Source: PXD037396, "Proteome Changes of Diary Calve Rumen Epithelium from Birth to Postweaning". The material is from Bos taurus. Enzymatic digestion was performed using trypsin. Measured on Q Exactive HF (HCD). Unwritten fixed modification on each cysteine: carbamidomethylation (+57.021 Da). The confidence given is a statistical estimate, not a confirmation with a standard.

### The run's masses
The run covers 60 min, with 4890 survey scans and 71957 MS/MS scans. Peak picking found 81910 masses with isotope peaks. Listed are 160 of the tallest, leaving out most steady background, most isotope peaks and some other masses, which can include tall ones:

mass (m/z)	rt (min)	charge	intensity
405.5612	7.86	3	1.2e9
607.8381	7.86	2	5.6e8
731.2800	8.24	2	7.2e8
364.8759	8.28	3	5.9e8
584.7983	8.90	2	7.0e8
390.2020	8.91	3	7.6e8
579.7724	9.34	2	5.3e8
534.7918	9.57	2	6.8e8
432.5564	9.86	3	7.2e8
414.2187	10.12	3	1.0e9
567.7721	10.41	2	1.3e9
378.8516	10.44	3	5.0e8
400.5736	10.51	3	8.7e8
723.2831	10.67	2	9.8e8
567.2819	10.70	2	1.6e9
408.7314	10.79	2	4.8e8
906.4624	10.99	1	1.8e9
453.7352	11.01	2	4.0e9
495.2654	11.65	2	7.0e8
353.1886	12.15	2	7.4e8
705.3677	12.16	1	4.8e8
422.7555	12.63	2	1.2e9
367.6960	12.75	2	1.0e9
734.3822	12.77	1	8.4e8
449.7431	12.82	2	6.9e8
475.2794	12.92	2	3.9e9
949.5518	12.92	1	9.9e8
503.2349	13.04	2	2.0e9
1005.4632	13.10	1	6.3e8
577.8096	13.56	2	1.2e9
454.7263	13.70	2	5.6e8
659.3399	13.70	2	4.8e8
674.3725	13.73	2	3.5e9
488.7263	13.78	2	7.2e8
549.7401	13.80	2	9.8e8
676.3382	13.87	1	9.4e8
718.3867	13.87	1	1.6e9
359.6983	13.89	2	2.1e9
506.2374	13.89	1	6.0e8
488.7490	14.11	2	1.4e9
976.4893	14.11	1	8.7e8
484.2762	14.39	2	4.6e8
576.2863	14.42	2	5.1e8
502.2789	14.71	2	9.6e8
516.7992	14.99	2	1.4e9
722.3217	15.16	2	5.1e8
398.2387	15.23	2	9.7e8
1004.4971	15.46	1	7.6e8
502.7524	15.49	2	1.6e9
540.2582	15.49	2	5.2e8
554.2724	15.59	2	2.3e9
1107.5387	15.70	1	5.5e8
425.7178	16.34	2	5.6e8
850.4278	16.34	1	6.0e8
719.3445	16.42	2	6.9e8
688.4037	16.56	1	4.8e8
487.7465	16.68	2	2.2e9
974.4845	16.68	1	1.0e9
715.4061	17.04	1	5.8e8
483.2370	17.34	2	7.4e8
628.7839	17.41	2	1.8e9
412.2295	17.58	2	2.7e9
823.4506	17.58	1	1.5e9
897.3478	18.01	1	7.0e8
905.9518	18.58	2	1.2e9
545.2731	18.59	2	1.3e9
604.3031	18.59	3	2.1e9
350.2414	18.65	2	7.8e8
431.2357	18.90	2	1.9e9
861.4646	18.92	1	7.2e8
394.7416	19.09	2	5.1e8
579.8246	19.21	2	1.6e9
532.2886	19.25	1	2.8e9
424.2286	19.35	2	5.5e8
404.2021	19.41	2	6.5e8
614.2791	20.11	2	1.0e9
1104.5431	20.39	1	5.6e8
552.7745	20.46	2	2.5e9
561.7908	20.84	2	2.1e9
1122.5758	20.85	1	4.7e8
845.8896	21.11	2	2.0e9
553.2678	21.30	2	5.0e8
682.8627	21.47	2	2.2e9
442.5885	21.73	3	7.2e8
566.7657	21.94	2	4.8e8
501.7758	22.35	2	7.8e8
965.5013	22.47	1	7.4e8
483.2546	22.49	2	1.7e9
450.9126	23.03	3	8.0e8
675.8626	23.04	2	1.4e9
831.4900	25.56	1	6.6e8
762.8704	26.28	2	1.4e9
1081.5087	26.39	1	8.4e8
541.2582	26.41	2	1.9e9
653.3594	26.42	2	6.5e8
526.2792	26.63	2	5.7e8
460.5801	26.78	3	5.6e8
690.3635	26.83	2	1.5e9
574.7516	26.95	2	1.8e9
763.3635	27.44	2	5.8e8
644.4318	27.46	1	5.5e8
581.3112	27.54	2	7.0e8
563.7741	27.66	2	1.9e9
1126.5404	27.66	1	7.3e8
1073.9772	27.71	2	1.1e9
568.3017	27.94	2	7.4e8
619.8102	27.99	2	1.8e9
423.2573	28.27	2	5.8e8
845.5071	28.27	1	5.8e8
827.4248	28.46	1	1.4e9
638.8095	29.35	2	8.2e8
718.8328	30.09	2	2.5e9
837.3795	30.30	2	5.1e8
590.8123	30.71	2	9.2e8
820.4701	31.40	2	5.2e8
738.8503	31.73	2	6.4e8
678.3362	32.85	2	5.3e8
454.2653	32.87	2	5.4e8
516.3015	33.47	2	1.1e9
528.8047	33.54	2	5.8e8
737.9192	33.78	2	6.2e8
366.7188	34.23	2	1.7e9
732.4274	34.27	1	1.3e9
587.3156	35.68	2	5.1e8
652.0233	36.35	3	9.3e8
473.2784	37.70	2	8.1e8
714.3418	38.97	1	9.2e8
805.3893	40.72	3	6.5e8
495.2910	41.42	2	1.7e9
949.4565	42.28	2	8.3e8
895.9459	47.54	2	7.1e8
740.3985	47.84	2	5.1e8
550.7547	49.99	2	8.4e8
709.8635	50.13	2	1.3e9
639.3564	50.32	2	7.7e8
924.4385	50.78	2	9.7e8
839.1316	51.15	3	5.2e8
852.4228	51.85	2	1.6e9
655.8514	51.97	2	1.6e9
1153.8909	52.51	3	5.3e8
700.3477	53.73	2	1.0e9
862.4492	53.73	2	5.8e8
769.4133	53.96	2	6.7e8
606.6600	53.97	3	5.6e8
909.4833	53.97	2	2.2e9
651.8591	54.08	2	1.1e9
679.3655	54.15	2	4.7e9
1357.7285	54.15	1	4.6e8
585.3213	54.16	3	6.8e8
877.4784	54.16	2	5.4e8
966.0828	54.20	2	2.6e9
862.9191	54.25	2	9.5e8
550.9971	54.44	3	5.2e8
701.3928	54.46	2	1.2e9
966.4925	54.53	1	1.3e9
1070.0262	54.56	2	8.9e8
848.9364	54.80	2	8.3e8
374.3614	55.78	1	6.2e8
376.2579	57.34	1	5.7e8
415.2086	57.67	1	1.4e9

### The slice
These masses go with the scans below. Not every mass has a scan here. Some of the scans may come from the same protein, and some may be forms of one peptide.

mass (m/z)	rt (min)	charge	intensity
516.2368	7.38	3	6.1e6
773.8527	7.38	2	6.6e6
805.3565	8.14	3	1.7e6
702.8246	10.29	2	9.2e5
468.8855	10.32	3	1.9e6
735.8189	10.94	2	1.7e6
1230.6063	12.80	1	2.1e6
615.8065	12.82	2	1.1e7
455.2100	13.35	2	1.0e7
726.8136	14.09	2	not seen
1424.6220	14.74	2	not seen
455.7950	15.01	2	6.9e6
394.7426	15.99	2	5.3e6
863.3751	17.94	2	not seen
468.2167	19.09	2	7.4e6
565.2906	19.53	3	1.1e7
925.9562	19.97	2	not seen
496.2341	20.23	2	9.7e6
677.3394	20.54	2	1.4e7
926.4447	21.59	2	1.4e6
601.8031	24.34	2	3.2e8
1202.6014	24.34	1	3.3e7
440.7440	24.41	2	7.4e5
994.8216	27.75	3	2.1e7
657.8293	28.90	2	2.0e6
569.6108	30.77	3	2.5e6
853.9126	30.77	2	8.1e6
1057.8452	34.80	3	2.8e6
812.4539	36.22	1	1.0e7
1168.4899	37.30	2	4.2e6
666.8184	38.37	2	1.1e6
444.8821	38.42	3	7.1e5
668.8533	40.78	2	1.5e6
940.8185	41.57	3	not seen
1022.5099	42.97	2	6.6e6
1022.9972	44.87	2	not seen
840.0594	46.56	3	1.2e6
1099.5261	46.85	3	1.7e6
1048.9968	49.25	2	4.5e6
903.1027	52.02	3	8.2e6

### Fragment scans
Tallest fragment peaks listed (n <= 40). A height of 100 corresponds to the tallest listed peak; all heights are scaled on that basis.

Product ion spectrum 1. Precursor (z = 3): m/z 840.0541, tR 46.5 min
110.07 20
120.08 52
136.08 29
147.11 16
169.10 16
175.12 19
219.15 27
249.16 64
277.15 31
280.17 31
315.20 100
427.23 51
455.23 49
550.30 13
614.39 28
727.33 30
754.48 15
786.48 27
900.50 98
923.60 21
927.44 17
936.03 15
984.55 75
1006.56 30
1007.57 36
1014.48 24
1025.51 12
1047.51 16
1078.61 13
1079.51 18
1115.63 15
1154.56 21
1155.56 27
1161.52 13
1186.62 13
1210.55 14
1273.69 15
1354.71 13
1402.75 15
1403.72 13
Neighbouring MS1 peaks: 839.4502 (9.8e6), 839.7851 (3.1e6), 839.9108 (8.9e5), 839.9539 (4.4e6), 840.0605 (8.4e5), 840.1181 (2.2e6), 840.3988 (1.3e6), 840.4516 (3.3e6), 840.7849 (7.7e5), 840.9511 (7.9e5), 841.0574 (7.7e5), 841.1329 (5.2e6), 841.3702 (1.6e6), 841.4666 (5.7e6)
Best candidate: DALHLAQTNDMFFSTVGCHPTR
Estimated confidence: highly likely
From: Deoxyribonuclease TATDN1 (TATDN1, Q148G4)
Assignments:
  175.12 y_1
  727.33 y_6
  927.44 y_8
  1014.48 y_9
  550.30 b_5
  1079.51 b_10
  1210.55 b_11
  455.23 y_8-H2O++
  110.07 immonium H
  120.08 immonium F

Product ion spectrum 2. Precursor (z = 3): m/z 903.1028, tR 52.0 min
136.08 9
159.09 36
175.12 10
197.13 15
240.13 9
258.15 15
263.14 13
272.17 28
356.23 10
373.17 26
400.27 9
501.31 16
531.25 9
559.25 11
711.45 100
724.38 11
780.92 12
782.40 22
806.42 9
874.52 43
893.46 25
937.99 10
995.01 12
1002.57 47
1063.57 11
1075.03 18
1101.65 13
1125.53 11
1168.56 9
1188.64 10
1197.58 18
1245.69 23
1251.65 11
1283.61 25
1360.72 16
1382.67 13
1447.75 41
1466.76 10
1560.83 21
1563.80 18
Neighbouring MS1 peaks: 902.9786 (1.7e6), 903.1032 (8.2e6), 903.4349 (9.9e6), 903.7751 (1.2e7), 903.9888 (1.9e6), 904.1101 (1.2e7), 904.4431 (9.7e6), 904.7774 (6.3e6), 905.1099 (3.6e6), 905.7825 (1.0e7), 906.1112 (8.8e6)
Best candidate: SGLDWCNAGWLSDGSVQYPITKPR
Estimated confidence: almost certain
From: Hyaluronan and proteoglycan link protein 1 (HAPLN1, P55252)
Assignments:
  175.12 y_1
  272.17 y_2
  400.27 y_3
  501.31 y_4
  711.45 y_6
  356.23 y_6++
  874.52 y_7
  1002.57 y_8
  1101.65 y_9
  1245.69 y_11
  1360.72 y_12
  1447.75 y_13
  724.38 y_13++
  1560.83 y_14
  780.92 y_14++
  937.99 y_17++
  995.01 y_18++
  1075.03 y_19++
  258.15 b_3
  373.17 b_4
  559.25 b_5
  893.46 y_16-H2O++
  240.13 b_3-H2O
  531.25 a_5
  136.08 immonium Y
  159.09 immonium W
Probable second peptide in the scan: AAVPSGASTGIYEALELR [z=2] - y_9 1063.57, y_11 1251.65, y_14 1466.76, y_15 1563.80

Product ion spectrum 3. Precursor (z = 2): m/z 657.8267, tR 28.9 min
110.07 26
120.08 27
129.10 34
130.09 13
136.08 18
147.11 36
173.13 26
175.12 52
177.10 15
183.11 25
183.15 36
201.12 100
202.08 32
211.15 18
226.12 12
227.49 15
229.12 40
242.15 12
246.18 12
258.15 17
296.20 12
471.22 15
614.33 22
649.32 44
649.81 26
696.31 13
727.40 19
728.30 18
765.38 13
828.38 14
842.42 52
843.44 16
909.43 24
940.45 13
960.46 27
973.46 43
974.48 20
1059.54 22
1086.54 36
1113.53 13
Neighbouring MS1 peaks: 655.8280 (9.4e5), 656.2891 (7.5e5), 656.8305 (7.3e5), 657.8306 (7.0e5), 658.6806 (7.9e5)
Best candidate: EVLMDCAHLVK
Estimated confidence: almost certain
From: Coiled-coil domain-containing protein 25 (CCDC25, Q3SZX8)
Assignments:
  147.11 y_1
  246.18 y_2
  727.40 y_6
  842.42 y_7
  973.46 y_8
  1086.54 y_9
  229.12 b_2
  129.10 y_1-H2O
  130.09 y_1-NH3
  201.12 a_2
  649.32 parent-NH3++
  110.07 immonium H

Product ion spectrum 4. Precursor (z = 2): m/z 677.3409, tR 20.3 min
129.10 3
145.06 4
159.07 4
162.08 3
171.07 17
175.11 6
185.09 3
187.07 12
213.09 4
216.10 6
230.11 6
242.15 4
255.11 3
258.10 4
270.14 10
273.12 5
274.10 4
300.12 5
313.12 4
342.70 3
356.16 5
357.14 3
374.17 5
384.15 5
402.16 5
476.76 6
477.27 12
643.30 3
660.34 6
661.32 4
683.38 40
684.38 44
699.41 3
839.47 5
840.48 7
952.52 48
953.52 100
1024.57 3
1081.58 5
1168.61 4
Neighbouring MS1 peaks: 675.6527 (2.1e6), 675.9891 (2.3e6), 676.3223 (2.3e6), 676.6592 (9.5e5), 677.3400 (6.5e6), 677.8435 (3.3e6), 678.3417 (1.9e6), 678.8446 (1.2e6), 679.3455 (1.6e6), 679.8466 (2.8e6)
Best candidate: GESGAP[Oxidation]GVP[Oxidation]GIAGPR
Estimated confidence: less likely
From: Collagen alpha-1(III) chain (COL3A1, P04258), if the peptide is right
Assignments:
  683.38 y_7
  839.47 y_9
  952.52 y_10
  476.76 y_10++
  274.10 b_3
  402.16 b_5
  313.12 b_4-H2O
  384.15 b_5-H2O
  374.17 a_5
  216.10 internal SGA
  242.15 internal GIA
  270.14 internal P[Oxidation]GV

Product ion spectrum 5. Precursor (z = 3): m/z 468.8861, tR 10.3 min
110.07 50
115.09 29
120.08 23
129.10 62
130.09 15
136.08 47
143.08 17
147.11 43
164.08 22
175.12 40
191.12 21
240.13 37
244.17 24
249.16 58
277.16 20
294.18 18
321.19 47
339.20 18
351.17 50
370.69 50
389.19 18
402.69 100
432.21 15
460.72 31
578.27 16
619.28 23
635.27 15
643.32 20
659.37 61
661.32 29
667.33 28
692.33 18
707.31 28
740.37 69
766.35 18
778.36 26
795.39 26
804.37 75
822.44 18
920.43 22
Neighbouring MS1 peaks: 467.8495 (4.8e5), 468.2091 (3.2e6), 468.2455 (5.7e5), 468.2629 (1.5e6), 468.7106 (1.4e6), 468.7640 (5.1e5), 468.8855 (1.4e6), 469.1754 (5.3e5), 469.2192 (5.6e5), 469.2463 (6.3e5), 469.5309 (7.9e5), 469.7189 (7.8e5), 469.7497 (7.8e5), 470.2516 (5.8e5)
Best candidate: GAMGPAGPDGHQGPR
Estimated confidence: highly likely
From: Collagen alpha-1(XVII) chain (COL17A1, A6QPB3)
Assignments:
  175.12 y_1
  766.35 y_7
  432.21 y_8++
  920.43 y_9
  460.72 y_9++
  110.07 immonium H

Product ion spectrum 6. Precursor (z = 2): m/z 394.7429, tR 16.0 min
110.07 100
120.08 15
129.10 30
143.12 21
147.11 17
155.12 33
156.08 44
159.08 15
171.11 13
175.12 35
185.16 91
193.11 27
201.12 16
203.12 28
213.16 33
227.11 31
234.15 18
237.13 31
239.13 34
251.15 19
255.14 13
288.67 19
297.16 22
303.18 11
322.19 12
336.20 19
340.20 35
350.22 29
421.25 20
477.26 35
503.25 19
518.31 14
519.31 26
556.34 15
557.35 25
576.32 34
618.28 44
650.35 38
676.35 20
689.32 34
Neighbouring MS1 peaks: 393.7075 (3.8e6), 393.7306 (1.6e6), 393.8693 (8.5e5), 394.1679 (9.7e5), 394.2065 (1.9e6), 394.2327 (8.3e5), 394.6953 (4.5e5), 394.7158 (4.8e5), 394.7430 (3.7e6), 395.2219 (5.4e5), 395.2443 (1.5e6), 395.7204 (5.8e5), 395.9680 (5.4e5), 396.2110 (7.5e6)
Best candidate: IVVHLAH
Estimated confidence: highly likely
From: Acetyl-CoA acetyltransferase, mitochondrial (ACAT1, Q29RZ0)
Assignments:
  156.08 y_1
  227.11 y_2
  340.20 y_3
  477.26 y_4
  239.13 y_4++
  576.32 y_5
  288.67 y_5++
  213.16 b_2
  322.19 y_3-H2O
  185.16 a_2
  237.13 internal VH
  251.15 internal HL
  336.20 internal VVH
  421.25 internal VHLA
  110.07 immonium H

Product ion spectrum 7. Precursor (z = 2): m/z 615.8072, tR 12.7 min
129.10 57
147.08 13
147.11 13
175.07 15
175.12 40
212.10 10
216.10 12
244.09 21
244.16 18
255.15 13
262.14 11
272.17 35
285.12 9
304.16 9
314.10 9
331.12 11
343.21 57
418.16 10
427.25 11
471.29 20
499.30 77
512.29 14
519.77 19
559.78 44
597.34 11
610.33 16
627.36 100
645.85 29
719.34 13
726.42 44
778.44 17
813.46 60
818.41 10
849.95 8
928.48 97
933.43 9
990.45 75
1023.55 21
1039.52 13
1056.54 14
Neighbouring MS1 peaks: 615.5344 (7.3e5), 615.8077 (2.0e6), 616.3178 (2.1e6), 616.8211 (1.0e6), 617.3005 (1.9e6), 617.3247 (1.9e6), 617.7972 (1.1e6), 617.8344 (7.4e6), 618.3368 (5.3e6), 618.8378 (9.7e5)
Best candidate: SSQDSVQGVAPR
Estimated confidence: almost certain
From: Collagen alpha-1(XVII) chain (COL17A1, A6QPB3)
Assignments:
  175.12 y_1
  272.17 y_2
  343.21 y_3
  499.30 y_5
  627.36 y_6
  726.42 y_7
  813.46 y_8
  928.48 y_9
  1056.54 y_10
  175.07 b_2
  418.16 b_4
  255.15 y_2-NH3
  610.33 y_6-NH3
  1039.52 y_10-NH3
  519.77 y_10-H2O++
  285.12 b_3-H2O
  147.08 a_2
  216.10 internal SQ
  244.09 internal QD
  331.12 internal SQD

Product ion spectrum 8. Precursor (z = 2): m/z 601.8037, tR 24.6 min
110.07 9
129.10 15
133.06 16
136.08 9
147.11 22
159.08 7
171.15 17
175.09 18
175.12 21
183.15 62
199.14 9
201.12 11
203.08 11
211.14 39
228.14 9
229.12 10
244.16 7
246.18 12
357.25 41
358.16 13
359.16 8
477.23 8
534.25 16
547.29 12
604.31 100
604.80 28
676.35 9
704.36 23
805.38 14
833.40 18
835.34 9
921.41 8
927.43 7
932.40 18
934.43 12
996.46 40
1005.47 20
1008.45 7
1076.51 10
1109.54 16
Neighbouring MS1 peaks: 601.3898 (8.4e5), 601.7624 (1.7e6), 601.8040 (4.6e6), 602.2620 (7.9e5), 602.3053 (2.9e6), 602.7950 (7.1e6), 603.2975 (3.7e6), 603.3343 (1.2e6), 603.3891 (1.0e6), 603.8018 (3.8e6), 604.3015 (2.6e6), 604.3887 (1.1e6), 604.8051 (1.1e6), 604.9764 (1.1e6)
Best candidate: IQQELEASER
Estimated confidence: highly likely
From: Ninein-like protein (LOC100297905, A0AAA9TH30)
Assignments:
  175.12 y_1
  704.36 y_6
  833.40 y_7

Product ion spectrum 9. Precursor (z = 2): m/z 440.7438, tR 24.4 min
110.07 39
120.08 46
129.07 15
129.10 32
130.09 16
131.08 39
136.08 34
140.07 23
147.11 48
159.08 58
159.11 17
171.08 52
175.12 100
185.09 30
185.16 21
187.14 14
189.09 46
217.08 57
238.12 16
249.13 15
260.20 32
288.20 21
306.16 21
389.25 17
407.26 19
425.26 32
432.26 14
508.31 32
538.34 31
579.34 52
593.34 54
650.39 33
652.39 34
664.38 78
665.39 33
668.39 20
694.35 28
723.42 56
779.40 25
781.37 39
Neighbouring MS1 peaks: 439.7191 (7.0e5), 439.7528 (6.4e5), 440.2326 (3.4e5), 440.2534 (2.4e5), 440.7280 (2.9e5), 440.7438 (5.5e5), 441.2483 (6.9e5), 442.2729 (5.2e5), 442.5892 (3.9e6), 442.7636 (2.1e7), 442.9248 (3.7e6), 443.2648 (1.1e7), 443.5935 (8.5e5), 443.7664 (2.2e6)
Best candidate: ETAATFLK
Estimated confidence: almost certain
From: NPL4 homolog, ubiquitin recognition factor (NPLOC4, F1N7U2)
Assignments:
  147.11 y_1
  260.20 y_2
  407.26 y_3
  508.31 y_4
  579.34 y_5
  650.39 y_6
  129.10 y_1-H2O
  130.09 y_1-NH3
  389.25 y_3-H2O
  120.08 immonium F

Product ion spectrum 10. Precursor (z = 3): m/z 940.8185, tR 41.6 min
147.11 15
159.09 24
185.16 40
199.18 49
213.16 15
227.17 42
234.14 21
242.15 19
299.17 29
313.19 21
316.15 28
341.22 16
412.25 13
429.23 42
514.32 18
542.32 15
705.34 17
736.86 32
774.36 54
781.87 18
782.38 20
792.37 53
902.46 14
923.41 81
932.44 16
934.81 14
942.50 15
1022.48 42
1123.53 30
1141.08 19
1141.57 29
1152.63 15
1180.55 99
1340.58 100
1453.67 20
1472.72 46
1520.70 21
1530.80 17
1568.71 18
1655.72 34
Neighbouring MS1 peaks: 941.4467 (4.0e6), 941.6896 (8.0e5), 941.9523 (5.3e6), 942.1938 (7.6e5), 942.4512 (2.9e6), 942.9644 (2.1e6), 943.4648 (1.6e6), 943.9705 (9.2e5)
Best candidate: QGLLQGMAYTVQGPPGRP[Oxidation]GPQGPP[Oxidation]GISK
Estimated confidence: less likely
Competing matches: QGLLQGMAYTVQGPP[Oxidation]GRP[Oxidation]GPQGPPGISK [less likely]; QGLLQGMAYTVQGPP[Oxidation]GRPGPQGPP[Oxidation]GISK [less likely]
From: Collagen alpha-1(XVII) chain (COL17A1, A6QPB3), if the peptide is right
Assignments, taking the likeliest candidate:
  147.11 y_1
  234.14 y_2
  1530.80 y_16
  1141.08 y_23++
  299.17 b_3
  412.25 b_4
  934.81 parent-H2O+++
  1141.57 y_23++ M+1

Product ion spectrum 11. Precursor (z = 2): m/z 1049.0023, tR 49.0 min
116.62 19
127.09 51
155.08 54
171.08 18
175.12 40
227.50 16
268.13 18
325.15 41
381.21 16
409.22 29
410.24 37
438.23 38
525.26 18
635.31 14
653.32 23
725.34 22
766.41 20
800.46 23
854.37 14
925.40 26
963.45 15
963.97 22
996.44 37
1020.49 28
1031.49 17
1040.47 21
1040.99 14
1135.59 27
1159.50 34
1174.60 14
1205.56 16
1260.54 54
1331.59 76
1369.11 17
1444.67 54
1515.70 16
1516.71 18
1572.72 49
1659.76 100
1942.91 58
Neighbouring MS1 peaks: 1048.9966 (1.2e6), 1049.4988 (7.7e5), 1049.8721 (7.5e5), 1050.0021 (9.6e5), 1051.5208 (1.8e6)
Best candidate: GPP[Oxidation]GISGALATYAAENSDSFR
Estimated confidence: more likely than not
From: Collagen alpha-1(XVII) chain (COL17A1, A6QPB3), if the peptide is right
Assignments:
  175.12 y_1
  409.22 y_3
  854.37 y_7
  925.40 y_8
  996.44 y_9
  1159.50 y_10
  1260.54 y_11
  1331.59 y_12
  1444.67 y_13
  1515.70 y_14
  1572.72 y_15
  1659.76 y_16
  1942.91 y_19
  1020.49 y_20++
  155.08 b_2
  268.13 b_3
  325.15 b_4
  438.23 b_5
  525.26 b_6
  653.32 b_8
  766.41 b_9
  963.45 y_19-NH3++
  635.31 b_8-H2O
  127.09 a_2
  410.24 a_5
  171.08 internal P[Oxidation]G
  381.21 internal PP[Oxidation]GI
  1516.71 y_14 M+1

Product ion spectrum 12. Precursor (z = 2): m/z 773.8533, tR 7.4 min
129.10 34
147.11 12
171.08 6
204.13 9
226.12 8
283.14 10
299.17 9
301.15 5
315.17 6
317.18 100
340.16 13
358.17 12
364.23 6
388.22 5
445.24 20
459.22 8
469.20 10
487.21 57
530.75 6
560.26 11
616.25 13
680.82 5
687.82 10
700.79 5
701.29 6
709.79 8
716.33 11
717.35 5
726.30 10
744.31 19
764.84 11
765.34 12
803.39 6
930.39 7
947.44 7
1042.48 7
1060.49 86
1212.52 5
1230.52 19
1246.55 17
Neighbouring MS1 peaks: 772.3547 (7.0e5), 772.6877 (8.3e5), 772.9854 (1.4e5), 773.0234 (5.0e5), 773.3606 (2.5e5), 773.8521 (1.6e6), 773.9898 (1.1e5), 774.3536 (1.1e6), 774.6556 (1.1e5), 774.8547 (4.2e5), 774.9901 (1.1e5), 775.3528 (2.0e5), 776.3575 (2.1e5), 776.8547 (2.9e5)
Best candidate: GDKGEP[Oxidation]GSSGVDGAP[Oxidation]GK
Estimated confidence: highly likely
From: Collagen alpha-1(III) chain (COL3A1, P04258)
Assignments:
  147.11 y_1
  204.13 y_2
  317.18 y_3
  388.22 y_4
  445.24 y_5
  560.26 y_6
  803.39 y_9
  947.44 y_11
  1060.49 y_12
  530.75 y_12++
  1246.55 y_14
  687.82 y_15++
  301.15 b_3
  358.17 b_4
  487.21 b_5
  744.31 b_8
  1230.52 b_14
  700.79 b_16++
  129.10 y_1-H2O
  299.17 y_3-H2O
  1042.48 y_12-H2O
  283.14 b_3-H2O
  340.16 b_4-H2O
  469.20 b_5-H2O
  726.30 b_8-H2O
  1212.52 b_14-H2O
  459.22 a_5
  764.84 parent-H2O++
  765.34 parent-NH3++
  171.08 internal P[Oxidation]G
  315.17 internal KGE
  701.29 b_16++ M+1

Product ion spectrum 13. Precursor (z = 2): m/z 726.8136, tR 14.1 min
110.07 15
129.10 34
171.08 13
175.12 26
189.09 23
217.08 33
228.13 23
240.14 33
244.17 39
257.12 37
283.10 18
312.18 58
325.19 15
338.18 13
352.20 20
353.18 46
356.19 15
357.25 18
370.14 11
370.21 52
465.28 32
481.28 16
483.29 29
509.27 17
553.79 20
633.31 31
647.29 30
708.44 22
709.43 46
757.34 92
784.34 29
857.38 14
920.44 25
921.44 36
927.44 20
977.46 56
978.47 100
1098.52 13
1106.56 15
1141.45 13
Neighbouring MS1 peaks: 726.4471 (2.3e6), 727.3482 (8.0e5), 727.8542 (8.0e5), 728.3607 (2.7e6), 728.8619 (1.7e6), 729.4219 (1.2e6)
Best candidate: GN[Ammonia-loss]GASADIHGYDHR
Estimated confidence: less likely
From: Collagen alpha-1(XVII) chain (COL17A1, A6QPB3), if the peptide is right
Assignments:
  175.12 y_1
  312.18 y_2
  647.29 y_5
  784.34 y_6
  283.10 b_4
  370.14 b_5
  1141.45 b_12
  110.07 immonium H

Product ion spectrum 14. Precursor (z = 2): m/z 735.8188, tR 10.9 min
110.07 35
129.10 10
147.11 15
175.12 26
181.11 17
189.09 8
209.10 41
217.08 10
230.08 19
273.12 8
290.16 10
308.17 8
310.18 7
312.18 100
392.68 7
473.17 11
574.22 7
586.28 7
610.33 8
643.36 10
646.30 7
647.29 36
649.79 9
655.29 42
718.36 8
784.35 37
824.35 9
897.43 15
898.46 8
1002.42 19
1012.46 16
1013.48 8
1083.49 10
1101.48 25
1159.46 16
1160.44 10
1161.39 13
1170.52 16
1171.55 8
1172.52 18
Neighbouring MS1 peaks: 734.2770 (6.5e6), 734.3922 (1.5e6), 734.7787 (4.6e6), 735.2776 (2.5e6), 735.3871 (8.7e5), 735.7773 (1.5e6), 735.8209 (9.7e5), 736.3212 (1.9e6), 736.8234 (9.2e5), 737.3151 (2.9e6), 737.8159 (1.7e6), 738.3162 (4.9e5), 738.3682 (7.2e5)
Best candidate: GN[Deamidated]GASADIHGYDHR
Estimated confidence: almost certain
From: Collagen alpha-1(XVII) chain (COL17A1, A6QPB3)
Assignments:
  175.12 y_1
  312.18 y_2
  647.29 y_5
  784.35 y_6
  897.43 y_7
  1012.46 y_8
  1083.49 y_9
  1170.52 y_10
  649.79 y_12++
  230.08 b_3
  824.35 b_9
  1159.46 b_12
  308.17 internal IHG
  473.17 internal HGYD
  110.07 immonium H

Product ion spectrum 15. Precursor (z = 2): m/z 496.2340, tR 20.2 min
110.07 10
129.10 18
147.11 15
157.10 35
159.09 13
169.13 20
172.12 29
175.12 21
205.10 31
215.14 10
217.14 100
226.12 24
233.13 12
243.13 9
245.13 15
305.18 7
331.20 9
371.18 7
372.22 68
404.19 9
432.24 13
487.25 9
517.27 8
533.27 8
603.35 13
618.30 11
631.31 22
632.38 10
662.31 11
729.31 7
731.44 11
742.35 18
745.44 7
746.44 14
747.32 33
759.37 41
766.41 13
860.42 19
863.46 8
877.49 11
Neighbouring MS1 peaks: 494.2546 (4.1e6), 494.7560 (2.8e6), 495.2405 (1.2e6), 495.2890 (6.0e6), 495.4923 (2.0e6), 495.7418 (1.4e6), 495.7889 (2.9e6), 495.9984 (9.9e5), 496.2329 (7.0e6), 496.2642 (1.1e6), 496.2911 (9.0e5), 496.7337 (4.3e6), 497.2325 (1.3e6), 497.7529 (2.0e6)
Best candidate: MLEMDPQK
Estimated confidence: almost certain
From: Acetyl-CoA acetyltransferase, mitochondrial (ACAT1, Q29RZ0)
Assignments:
  147.11 y_1
  372.22 y_3
  487.25 y_4
  618.30 y_5
  747.32 y_6
  860.42 y_7
  245.13 b_2
  129.10 y_1-H2O
  729.31 y_6-H2O
  217.14 a_2

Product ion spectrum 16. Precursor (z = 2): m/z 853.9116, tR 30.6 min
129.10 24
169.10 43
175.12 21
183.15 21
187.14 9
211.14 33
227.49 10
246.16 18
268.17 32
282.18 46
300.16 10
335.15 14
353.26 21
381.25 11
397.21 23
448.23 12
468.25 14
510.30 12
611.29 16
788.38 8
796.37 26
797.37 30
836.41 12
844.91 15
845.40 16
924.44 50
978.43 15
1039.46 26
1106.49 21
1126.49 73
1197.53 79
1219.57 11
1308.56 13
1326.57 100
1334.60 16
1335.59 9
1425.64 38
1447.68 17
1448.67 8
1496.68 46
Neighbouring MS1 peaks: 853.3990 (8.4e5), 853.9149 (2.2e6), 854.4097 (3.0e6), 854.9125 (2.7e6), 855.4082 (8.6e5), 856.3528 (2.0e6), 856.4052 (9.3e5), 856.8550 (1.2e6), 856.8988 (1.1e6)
Best candidate: MKLDIQCEQLSDAR
Estimated confidence: almost certain
From: Ribonuclease inhibitor (RNH1, A0AAA9SSX1)
Assignments:
  175.12 y_1
  246.16 y_2
  978.43 y_8
  1106.49 y_9
  1219.57 y_10
  1334.60 y_11
  1447.68 y_12
  844.91 parent-H2O++
  845.40 parent-NH3++

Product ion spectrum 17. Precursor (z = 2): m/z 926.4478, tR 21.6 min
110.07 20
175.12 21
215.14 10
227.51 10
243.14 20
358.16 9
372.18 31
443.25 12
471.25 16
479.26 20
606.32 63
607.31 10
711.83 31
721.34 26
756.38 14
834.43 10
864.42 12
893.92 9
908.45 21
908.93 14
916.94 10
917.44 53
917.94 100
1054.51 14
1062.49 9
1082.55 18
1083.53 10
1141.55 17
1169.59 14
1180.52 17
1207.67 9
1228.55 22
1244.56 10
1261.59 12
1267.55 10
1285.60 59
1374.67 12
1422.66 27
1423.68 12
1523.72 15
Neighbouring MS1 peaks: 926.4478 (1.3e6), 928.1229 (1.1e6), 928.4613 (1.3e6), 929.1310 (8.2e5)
Best candidate: QSLTHGSSGYIN[Deamidated]SSGSLR
Estimated confidence: almost certain
From: Collagen alpha-1(XVII) chain (COL17A1, A6QPB3)
Assignments:
  175.12 y_1
  606.32 y_6
  721.34 y_7
  834.43 y_8
  1054.51 y_10
  1141.55 y_11
  1285.60 y_13
  1422.66 y_14
  711.83 y_14++
  1523.72 y_15
  1228.55 b_12-H2O
  917.44 parent-H2O++
  917.94 parent-NH3++
  110.07 immonium H

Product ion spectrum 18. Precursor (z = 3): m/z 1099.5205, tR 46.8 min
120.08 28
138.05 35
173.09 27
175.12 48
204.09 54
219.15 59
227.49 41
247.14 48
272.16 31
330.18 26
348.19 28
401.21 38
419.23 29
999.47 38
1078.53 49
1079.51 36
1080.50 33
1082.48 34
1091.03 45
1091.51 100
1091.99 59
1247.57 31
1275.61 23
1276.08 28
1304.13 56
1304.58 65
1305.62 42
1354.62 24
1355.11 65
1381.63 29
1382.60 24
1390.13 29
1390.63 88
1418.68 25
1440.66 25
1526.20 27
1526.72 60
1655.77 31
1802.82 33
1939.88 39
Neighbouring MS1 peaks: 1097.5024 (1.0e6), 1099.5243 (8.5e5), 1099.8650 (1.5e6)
Best candidate: FVTAVATGGPDNQVHFEGYQVSN[Deamidated]QCMALVR
Estimated confidence: about even
Competing matches: FVTAVATGGPDNQVHFEGYQVSNQ[Deamidated]CMALVR [less likely]; FVTAVATGGPDNQVHFEGYQ[Deamidated]VSNQCMALVR [less likely]
From: NPL4 homolog, ubiquitin recognition factor (NPLOC4, F1N7U2)
Assignments, taking the likeliest candidate:
  175.12 y_1
  1079.51 y_9
  1526.72 y_13
  1655.77 y_14
  1802.82 y_15
  1939.88 y_16
  1390.13 y_25++
  247.14 b_2
  348.19 b_3
  419.23 b_4
  1354.62 b_25++
  1381.63 y_25-NH3++
  330.18 b_3-H2O
  401.21 b_4-H2O
  219.15 a_2
  272.16 internal VTA
  120.08 immonium F
  1355.11 b_25++ M+1
  1390.63 y_25++ M+1

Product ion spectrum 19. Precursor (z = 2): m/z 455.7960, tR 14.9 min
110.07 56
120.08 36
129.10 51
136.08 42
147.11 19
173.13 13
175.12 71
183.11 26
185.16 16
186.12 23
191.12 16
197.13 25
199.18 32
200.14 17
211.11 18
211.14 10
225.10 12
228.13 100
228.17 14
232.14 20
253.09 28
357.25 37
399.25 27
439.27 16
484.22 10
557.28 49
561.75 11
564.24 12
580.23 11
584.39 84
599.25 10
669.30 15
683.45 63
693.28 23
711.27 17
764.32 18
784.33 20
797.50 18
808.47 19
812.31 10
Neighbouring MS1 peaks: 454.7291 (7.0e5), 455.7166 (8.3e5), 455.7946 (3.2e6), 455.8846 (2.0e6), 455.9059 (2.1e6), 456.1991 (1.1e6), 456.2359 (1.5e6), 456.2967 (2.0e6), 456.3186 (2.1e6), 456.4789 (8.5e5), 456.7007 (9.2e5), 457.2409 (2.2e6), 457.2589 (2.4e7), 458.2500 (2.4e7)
Best candidate: LNVKPLAR
Estimated confidence: almost certain
From: Acetyl-CoA acetyltransferase, mitochondrial (ACAT1, Q29RZ0)
Assignments:
  175.12 y_1
  584.39 y_5
  683.45 y_6
  797.50 y_7
  399.25 y_7++
  228.13 b_2
  439.27 y_4-NH3
  211.11 b_2-NH3
  200.14 a_2

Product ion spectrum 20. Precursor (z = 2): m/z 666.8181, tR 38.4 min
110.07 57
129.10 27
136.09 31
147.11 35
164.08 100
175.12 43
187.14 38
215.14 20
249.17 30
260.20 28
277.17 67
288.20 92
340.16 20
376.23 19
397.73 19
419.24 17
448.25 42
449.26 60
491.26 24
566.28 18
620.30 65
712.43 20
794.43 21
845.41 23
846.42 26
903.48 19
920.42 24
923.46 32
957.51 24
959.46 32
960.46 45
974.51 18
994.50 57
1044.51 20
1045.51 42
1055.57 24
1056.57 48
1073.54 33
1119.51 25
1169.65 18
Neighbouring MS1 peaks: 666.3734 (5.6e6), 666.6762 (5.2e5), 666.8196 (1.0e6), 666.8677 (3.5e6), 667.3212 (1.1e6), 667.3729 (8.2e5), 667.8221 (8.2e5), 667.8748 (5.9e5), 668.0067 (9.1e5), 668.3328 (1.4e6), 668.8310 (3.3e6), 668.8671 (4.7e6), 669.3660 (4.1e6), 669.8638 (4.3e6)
Best candidate: NSHAEFLDIMR
Estimated confidence: almost certain
From: Deoxyribonuclease TATDN1 (TATDN1, Q148G4)
Assignments:
  175.12 y_1
  419.24 y_3
  923.46 y_7
  994.50 y_8
  566.28 y_9++
  110.07 immonium H

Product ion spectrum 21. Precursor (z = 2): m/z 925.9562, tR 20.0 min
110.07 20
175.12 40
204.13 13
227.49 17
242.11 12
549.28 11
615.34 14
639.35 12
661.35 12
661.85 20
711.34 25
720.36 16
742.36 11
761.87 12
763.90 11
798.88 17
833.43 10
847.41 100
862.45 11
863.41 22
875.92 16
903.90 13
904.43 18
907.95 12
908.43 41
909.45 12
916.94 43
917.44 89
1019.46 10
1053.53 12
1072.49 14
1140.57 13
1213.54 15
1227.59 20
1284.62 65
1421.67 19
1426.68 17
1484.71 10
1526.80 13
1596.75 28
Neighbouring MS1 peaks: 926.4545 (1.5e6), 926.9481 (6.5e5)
Relative to scan 17, this peptide measures about 0.98 Da lighter. The peaks in common include scan 17's y_1. Moved by the same mass: that scan's y_7 to 720.36, y_10 to 1053.53, y_11 to 1140.57, y_13 to 1284.62, y_14 to 1421.67.
Best candidate: QSLTHGSSGYINSSGSLR
Estimated confidence: highly likely
From: Collagen alpha-1(XVII) chain (COL17A1, A6QPB3)
Assignments:
  175.12 y_1
  720.36 y_7
  1053.53 y_10
  1140.57 y_11
  1227.59 y_12
  1284.62 y_13
  1421.67 y_14
  761.87 y_15++
  711.34 b_7
  549.28 b_5-H2O
  916.94 parent-H2O++
  917.44 parent-NH3++
  110.07 immonium H

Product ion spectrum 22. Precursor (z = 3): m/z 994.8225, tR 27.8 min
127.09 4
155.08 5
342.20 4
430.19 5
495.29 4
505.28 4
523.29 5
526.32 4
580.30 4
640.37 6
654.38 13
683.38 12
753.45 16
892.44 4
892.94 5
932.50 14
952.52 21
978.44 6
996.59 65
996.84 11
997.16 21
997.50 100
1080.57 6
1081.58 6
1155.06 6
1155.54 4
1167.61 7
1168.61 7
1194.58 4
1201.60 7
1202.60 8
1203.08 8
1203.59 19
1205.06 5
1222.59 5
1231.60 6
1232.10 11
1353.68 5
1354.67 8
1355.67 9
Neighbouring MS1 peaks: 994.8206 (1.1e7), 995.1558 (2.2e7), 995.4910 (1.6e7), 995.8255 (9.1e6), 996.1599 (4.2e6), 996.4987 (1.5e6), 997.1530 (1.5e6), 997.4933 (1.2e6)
Best candidate: GPTGPIGP[Oxidation]P[Oxidation]GPAGQP[Oxidation]GDKGESGAP[Oxidation]GVP[Oxidation]GIAGPR
Estimated confidence: less likely
Competing matches: GPTGPIGPP[Oxidation]GP[Oxidation]AGQP[Oxidation]GDKGESGAP[Oxidation]GVP[Oxidation]GIAGPR [less likely]
From: Collagen alpha-1(III) chain (COL3A1, P04258), if the peptide is right
Assignments, taking the likeliest candidate:
  683.38 y_7
  342.20 y_7++
  952.52 y_10
  1080.57 y_12
  1167.61 y_13
  1353.68 y_15
  155.08 b_2
  523.29 b_6
  580.30 b_7
  1355.67 y_30-NH3++
  505.28 b_6-H2O
  127.09 a_2
  495.29 a_6
  1081.58 y_12 M+1
  1168.61 y_13 M+1

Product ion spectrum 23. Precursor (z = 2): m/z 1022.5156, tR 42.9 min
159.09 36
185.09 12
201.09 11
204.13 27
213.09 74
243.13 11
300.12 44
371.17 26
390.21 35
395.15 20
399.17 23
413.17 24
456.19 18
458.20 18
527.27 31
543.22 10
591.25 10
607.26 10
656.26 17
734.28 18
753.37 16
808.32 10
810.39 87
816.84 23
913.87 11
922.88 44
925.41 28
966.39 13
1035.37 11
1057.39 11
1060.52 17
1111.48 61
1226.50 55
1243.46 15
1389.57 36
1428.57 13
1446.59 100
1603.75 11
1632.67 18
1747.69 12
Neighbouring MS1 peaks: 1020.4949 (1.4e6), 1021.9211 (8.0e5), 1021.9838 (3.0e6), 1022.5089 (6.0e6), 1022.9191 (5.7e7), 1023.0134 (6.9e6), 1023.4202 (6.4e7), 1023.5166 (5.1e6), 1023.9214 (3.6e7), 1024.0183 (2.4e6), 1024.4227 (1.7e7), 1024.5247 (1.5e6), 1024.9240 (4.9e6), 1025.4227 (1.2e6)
Best candidate: ELVVSNNDIGEAGVQALCR
Estimated confidence: about even
From: Ribonuclease inhibitor (RNH1, A0AAA9SSX1), if the peptide is right
Assignments:
  1060.52 y_10
  1603.75 y_15
  243.13 b_2

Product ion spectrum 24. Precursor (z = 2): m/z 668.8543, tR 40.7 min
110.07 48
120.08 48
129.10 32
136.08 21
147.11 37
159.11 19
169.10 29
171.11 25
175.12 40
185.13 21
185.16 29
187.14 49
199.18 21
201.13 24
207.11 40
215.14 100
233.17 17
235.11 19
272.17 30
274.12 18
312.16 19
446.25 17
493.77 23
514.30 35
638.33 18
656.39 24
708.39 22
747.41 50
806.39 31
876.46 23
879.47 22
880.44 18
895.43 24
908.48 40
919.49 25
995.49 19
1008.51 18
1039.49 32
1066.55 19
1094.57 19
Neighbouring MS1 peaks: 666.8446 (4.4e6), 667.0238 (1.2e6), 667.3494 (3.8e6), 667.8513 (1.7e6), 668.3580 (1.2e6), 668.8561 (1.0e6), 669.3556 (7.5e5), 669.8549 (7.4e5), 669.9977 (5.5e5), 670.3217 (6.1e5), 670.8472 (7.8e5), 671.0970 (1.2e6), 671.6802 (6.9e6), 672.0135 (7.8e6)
Best candidate: no peptide assigned

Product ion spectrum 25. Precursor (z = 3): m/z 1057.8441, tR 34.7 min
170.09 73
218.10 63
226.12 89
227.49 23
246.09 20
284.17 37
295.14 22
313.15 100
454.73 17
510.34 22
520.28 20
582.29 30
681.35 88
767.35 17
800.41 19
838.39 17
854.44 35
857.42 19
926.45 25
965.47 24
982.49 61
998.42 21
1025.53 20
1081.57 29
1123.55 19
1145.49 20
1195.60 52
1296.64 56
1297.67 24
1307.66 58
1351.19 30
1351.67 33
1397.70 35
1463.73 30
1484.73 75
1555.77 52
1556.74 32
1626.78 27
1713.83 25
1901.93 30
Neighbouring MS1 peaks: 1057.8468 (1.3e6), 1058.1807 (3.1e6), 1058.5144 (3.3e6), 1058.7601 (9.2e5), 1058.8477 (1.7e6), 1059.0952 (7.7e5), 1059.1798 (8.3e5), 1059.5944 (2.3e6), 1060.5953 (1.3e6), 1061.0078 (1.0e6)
Best candidate: NMPQSPTAVSTGVSTSAASTTNVQNDDLLHK
Estimated confidence: almost certain
From: Collagen alpha-1(XVII) chain (COL17A1, A6QPB3)
Assignments:
  284.17 y_2
  510.34 y_4
  854.44 y_7
  982.49 y_8
  1081.57 y_9
  1195.60 y_10
  1296.64 y_11
  1397.70 y_12
  1484.73 y_13
  1555.77 y_14
  1626.78 y_15
  1713.83 y_16
  857.42 y_16++
  1901.93 y_18
  1123.55 y_22++
  1307.66 y_26++
  1351.19 y_27++
  1463.73 y_29++
  246.09 b_2
  926.45 b_9
  965.47 y_8-NH3
  218.10 a_2
  226.12 internal PQ
  295.14 internal PQS-H2O
  313.15 internal PQS
  582.29 internal PQSPTA

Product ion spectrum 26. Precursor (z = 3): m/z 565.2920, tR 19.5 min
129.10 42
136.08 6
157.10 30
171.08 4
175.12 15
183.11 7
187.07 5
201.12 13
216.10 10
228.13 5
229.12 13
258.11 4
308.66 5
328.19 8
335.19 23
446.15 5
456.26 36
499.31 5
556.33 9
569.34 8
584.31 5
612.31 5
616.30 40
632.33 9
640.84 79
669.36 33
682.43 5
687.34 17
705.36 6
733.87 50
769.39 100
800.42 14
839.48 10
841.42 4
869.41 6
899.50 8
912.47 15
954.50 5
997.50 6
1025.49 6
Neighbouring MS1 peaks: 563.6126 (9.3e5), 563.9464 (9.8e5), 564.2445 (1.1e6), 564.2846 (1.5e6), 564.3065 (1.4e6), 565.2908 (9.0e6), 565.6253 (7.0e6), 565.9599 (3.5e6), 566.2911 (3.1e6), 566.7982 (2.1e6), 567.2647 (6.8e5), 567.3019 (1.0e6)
Best candidate: GVAGEP[Oxidation]GRDGLP[Oxidation]GGPGLR
Estimated confidence: highly likely
Competing matches: GVAGEP[Oxidation]GRDGLPGGP[Oxidation]GLR [less likely]
From: Collagen alpha-1(III) chain (COL3A1, P04258) (or a close relative)
Assignments, taking the likeliest candidate:
  175.12 y_1
  499.31 y_5
  556.33 y_6
  669.36 y_7
  335.19 y_7++
  839.48 y_9
  954.50 y_10
  584.31 y_12++
  640.84 y_13++
  705.36 y_14++
  733.87 y_15++
  769.39 y_16++
  157.10 b_2
  228.13 b_3
  1025.49 b_11
  632.33 y_13-NH3++
  129.10 a_2
  171.08 internal P[Oxidation]G
  187.07 internal GE
  258.11 internal AGE
  612.31 internal P[Oxidation]GRDGL

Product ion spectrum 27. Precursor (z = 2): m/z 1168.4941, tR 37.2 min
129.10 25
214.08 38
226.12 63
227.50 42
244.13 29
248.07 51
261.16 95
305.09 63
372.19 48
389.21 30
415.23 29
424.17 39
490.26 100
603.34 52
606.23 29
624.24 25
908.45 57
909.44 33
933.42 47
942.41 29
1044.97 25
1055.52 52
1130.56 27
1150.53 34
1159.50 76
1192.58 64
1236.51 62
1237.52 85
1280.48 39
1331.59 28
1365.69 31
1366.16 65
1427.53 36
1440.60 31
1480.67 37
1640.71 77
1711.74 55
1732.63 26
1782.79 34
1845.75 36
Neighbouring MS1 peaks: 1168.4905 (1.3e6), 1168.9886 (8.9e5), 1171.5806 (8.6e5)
Best candidate: SCGFTAACCQHFSSMLTQNK picked at isotope +1
Estimated confidence: almost certain
From: Ribonuclease inhibitor (RNH1, A0AAA9SSX1)
Assignments:
  261.16 y_2
  389.21 y_3
  490.26 y_4
  603.34 y_5
  908.45 y_8
  1055.52 y_9
  1192.58 y_10
  1480.67 y_12
  1640.71 y_13
  1711.74 y_14
  1782.79 y_15
  942.41 y_16++
  248.07 b_2
  305.09 b_3
  624.24 b_6
  1280.48 b_11
  1427.53 b_12
  1732.63 b_15
  1845.75 b_16
  129.10 y_1-H2O
  244.13 y_2-NH3
  372.19 y_3-NH3
  933.42 y_16-H2O++
  606.23 b_6-H2O

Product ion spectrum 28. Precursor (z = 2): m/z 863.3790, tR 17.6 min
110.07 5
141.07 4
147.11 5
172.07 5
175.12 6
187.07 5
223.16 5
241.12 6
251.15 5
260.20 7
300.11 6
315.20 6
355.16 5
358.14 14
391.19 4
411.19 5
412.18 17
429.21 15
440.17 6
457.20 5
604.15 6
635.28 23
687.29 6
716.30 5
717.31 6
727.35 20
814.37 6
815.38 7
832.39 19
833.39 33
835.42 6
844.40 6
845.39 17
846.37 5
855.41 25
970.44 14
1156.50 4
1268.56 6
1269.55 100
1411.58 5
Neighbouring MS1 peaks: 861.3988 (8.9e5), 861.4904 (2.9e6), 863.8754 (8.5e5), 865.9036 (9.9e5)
Best candidate: GENGVP[Oxidation]GEDGAP[Oxidation]GPMGPR
Estimated confidence: less likely
From: Collagen alpha-1(III) chain (COL3A1, P04258), if the peptide is right
Assignments:
  175.12 y_1
  727.35 y_7
  855.41 y_9
  970.44 y_10
  1156.50 y_12
  1269.55 y_13
  635.28 y_13++
  187.07 b_2
  358.14 b_4
  457.20 b_5
  440.17 b_5-NH3
  429.21 a_5
  172.07 internal NG

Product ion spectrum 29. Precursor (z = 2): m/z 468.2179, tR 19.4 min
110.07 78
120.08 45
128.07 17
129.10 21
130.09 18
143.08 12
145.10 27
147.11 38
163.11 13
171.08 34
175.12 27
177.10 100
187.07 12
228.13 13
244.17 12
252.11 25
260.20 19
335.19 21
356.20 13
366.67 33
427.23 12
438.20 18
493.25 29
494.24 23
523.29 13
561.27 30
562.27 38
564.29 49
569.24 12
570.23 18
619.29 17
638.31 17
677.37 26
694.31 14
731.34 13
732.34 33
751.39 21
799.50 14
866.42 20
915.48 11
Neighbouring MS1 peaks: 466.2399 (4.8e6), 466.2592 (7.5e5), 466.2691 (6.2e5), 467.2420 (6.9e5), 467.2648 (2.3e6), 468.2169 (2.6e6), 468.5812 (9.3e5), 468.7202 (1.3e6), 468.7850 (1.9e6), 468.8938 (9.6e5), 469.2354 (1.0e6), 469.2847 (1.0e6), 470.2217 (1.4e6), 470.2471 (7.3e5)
Best candidate: GFP[Oxidation]GPP[Oxidation]GM[Oxidation]K
Estimated confidence: less likely
Competing matches: GFP[Oxidation]GP[Oxidation]P[Oxidation]GMK [less likely]
From: Collagen alpha-1(III) chain (COL3A1, P04258), if the peptide is right
Assignments, taking the likeliest candidate:
  147.11 y_1
  561.27 y_5
  731.34 y_7
  129.10 y_1-H2O
  130.09 y_1-NH3
  177.10 a_2
  438.20 internal P[Oxidation]GPP[Oxidation]G
  120.08 immonium F

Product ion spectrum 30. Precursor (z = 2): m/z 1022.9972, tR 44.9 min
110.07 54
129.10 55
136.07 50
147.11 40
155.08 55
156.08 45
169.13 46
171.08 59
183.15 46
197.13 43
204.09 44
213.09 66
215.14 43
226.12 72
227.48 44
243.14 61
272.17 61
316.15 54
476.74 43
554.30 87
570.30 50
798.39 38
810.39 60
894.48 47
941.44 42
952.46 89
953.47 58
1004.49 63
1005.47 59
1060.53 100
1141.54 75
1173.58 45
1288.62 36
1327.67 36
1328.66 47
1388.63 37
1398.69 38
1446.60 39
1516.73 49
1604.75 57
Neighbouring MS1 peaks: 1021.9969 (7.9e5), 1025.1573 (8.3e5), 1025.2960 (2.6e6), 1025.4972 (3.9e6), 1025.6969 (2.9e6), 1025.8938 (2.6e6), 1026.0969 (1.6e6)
Best candidate: ELVVSNN[Deamidated]DIGEAGVQALCR
Estimated confidence: less likely
Competing matches: ELVVSN[Deamidated]NDIGEAGVQALCR [less likely]
From: Ribonuclease inhibitor (RNH1, A0AAA9SSX1), if the peptide is right
Assignments, taking the likeliest candidate:
  1060.53 y_10
  1604.75 y_15
  243.14 b_2
  1398.69 b_14
  215.14 a_2

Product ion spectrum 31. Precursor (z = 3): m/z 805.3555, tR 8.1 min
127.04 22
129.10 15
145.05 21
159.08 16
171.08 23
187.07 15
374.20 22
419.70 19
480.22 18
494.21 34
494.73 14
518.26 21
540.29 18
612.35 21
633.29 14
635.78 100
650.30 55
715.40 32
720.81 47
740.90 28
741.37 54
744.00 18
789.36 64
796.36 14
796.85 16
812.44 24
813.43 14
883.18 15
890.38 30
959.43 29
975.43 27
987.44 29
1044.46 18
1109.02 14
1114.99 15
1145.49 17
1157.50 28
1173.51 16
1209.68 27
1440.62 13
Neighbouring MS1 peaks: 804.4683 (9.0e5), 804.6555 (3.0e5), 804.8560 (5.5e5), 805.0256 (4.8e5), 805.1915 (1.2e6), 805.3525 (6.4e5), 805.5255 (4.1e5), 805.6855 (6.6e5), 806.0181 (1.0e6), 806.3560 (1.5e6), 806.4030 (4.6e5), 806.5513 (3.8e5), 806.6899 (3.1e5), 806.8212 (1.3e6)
Best candidate: GEP[Oxidation]GPQGHAGAP[Oxidation]GP[Oxidation]P[Oxidation]GPP[Oxidation]GSNGSP[Oxidation]GGK
Estimated confidence: less likely
Competing matches: GEP[Oxidation]GPQGHAGAP[Oxidation]GPP[Oxidation]GP[Oxidation]P[Oxidation]GSNGSP[Oxidation]GGK [less likely]
From: a variant or close relative of Collagen alpha-1(III) chain (COL3A1, P04258), if the peptide is right
Assignments, taking the likeliest candidate:
  374.20 y_4
  518.26 y_6
  187.07 b_2
  975.43 b_11
  1145.49 b_13
  129.10 y_1-H2O
  159.08 a_2

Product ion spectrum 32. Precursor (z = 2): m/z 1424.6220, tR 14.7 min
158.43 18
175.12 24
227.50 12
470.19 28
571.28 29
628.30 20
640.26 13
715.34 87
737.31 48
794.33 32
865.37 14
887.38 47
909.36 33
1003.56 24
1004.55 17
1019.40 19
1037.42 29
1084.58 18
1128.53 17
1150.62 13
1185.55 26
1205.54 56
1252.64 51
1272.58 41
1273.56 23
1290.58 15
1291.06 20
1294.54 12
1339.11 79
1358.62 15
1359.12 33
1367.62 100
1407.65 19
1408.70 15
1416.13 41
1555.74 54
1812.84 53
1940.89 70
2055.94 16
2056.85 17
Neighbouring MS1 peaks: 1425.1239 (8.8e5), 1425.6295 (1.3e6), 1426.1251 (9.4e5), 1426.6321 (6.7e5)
Best candidate: DGPP[Oxidation]GPP[Oxidation]GSNGAP[Oxidation]GSP[Oxidation]GISGP[Oxidation]KGDSGPP[Oxidation]GER
Estimated confidence: less likely
From: Collagen alpha-1(III) chain (COL3A1, P04258), if the peptide is right
Assignments:
  175.12 y_1
  571.28 y_5
  628.30 y_6
  715.34 y_7
  887.38 y_9
  1128.53 y_11
  1185.55 y_12
  1272.58 y_13
  1555.74 y_16
  1812.84 y_19
  1940.89 y_21
  794.33 b_9
  1358.62 y_30-NH3++
  1019.40 b_12-NH3
  1416.13 parent-NH3++
  1359.12 y_30-NH3++ M+1

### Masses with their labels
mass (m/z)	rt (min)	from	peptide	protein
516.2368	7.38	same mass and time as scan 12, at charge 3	GDKGEP[Oxidation]GSSGVDGAP[Oxidation]GK	COL3A1
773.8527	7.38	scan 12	GDKGEP[Oxidation]GSSGVDGAP[Oxidation]GK	COL3A1
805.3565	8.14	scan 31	GEP[Oxidation]GPQGHAGAP[Oxidation]GP[Oxidation]P[Oxidation]GPP[Oxidation]GSNGSP[Oxidation]GGK (only a guess)	a variant or close relative of COL3A1, if the peptide is right
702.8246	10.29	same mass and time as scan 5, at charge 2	GAMGPAGPDGHQGPR	COL17A1
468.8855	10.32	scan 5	GAMGPAGPDGHQGPR	COL17A1
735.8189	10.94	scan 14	GN[Deamidated]GASADIHGYDHR	COL17A1
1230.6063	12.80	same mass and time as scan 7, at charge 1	SSQDSVQGVAPR	COL17A1
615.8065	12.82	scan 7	SSQDSVQGVAPR	COL17A1
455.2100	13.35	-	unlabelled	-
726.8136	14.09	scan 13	GN[Ammonia-loss]GASADIHGYDHR (only a guess)	COL17A1, if the peptide is right
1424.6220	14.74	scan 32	DGPP[Oxidation]GPP[Oxidation]GSNGAP[Oxidation]GSP[Oxidation]GISGP[Oxidation]KGDSGPP[Oxidation]GER (only a guess)	COL3A1, if the peptide is right
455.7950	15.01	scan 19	LNVKPLAR	ACAT1
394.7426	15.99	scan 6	IVVHLAH	ACAT1
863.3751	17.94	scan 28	GENGVP[Oxidation]GEDGAP[Oxidation]GPMGPR (only a guess)	COL3A1, if the peptide is right
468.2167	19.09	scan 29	GFP[Oxidation]GPP[Oxidation]GM[Oxidation]K (only a guess)	COL3A1, if the peptide is right
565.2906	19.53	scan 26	GVAGEP[Oxidation]GRDGLP[Oxidation]GGPGLR (site uncertain)	COL3A1 (or a close relative)
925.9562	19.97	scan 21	QSLTHGSSGYINSSGSLR	COL17A1
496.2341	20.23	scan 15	MLEMDPQK	ACAT1
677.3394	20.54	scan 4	GESGAP[Oxidation]GVP[Oxidation]GIAGPR (only a guess)	COL3A1, if the peptide is right
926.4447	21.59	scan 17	QSLTHGSSGYIN[Deamidated]SSGSLR	COL17A1
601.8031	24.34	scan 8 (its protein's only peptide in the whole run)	IQQELEASER	Ninein-like protein (A0AAA9TH30) (rests on one peptide)
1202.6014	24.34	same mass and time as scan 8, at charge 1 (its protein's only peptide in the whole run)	IQQELEASER	Ninein-like protein (A0AAA9TH30) (rests on one peptide)
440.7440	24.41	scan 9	ETAATFLK	NPLOC4
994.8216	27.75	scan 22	GPTGPIGP[Oxidation]P[Oxidation]GPAGQP[Oxidation]GDKGESGAP[Oxidation]GVP[Oxidation]GIAGPR (only a guess)	COL3A1, if the peptide is right
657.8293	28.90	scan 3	EVLMDCAHLVK	CCDC25
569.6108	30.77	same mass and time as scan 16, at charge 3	MKLDIQCEQLSDAR	RNH1
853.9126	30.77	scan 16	MKLDIQCEQLSDAR	RNH1
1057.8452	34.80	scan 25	NMPQSPTAVSTGVSTSAASTTNVQNDDLLHK	COL17A1
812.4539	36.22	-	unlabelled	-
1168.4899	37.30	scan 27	SCGFTAACCQHFSSMLTQNK picked at isotope +1	RNH1
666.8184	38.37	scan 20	NSHAEFLDIMR	TATDN1
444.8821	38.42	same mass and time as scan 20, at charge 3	NSHAEFLDIMR	TATDN1
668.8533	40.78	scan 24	unlabelled	-
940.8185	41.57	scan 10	QGLLQGMAYTVQGPPGRP[Oxidation]GPQGPP[Oxidation]GISK (only a guess)	COL17A1, if the peptide is right
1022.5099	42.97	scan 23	ELVVSNNDIGEAGVQALCR (uncertain)	RNH1, if the peptide is right
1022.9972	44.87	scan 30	ELVVSNN[Deamidated]DIGEAGVQALCR (only a guess)	RNH1, if the peptide is right
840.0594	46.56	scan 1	DALHLAQTNDMFFSTVGCHPTR	TATDN1
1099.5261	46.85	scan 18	FVTAVATGGPDNQVHFEGYQVSN[Deamidated]QCMALVR (site uncertain)	NPLOC4
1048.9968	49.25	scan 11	GPP[Oxidation]GISGALATYAAENSDSFR (uncertain)	COL17A1, if the peptide is right
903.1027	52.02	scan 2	SGLDWCNAGWLSDGSVQYPITKPR	HAPLN1

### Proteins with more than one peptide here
- Scans 1 and 20: 2 peptides of Deoxyribonuclease TATDN1 (TATDN1, Q148G4). These scans cover residues 59-80 and 152-162 of its 297 residues.
- Scans 5, 7, 14, 17, 21 and 25: 5 peptides of Collagen alpha-1(XVII) chain (COL17A1, A6QPB3). These scans cover residues 55-72, 311-341, 417-430, 525-536 and 734-748 of its 1473 residues. Scans 10, 11 and 13 may belong here too.
- Scans 6, 15 and 19: 3 peptides of Acetyl-CoA acetyltransferase, mitochondrial (ACAT1, Q29RZ0). These scans cover residues 299-306, 361-368 and 389-395 of its 422 residues.
- Scans 9 and 18: 2 peptides of NPL4 homolog, ubiquitin recognition factor (NPLOC4, F1N7U2). These scans cover residues 67-74 and 410-439 of its 651 residues.
- Scans 12 and 26: 2 peptides of Collagen alpha-1(III) chain (COL3A1, P04258). These scans cover residues 363-380 and 585-601 of its 1049 residues. 1 of the peptides could also come from a close relative. Scans 4, 22, 28, 29, 31 and 32 may belong here too.
- Scans 16 and 27: 2 peptides of Ribonuclease inhibitor (RNH1, A0AAA9SSX1). These scans cover residues 75-88 and 391-410 of its 530 residues. Scans 23 and 30 may belong here too.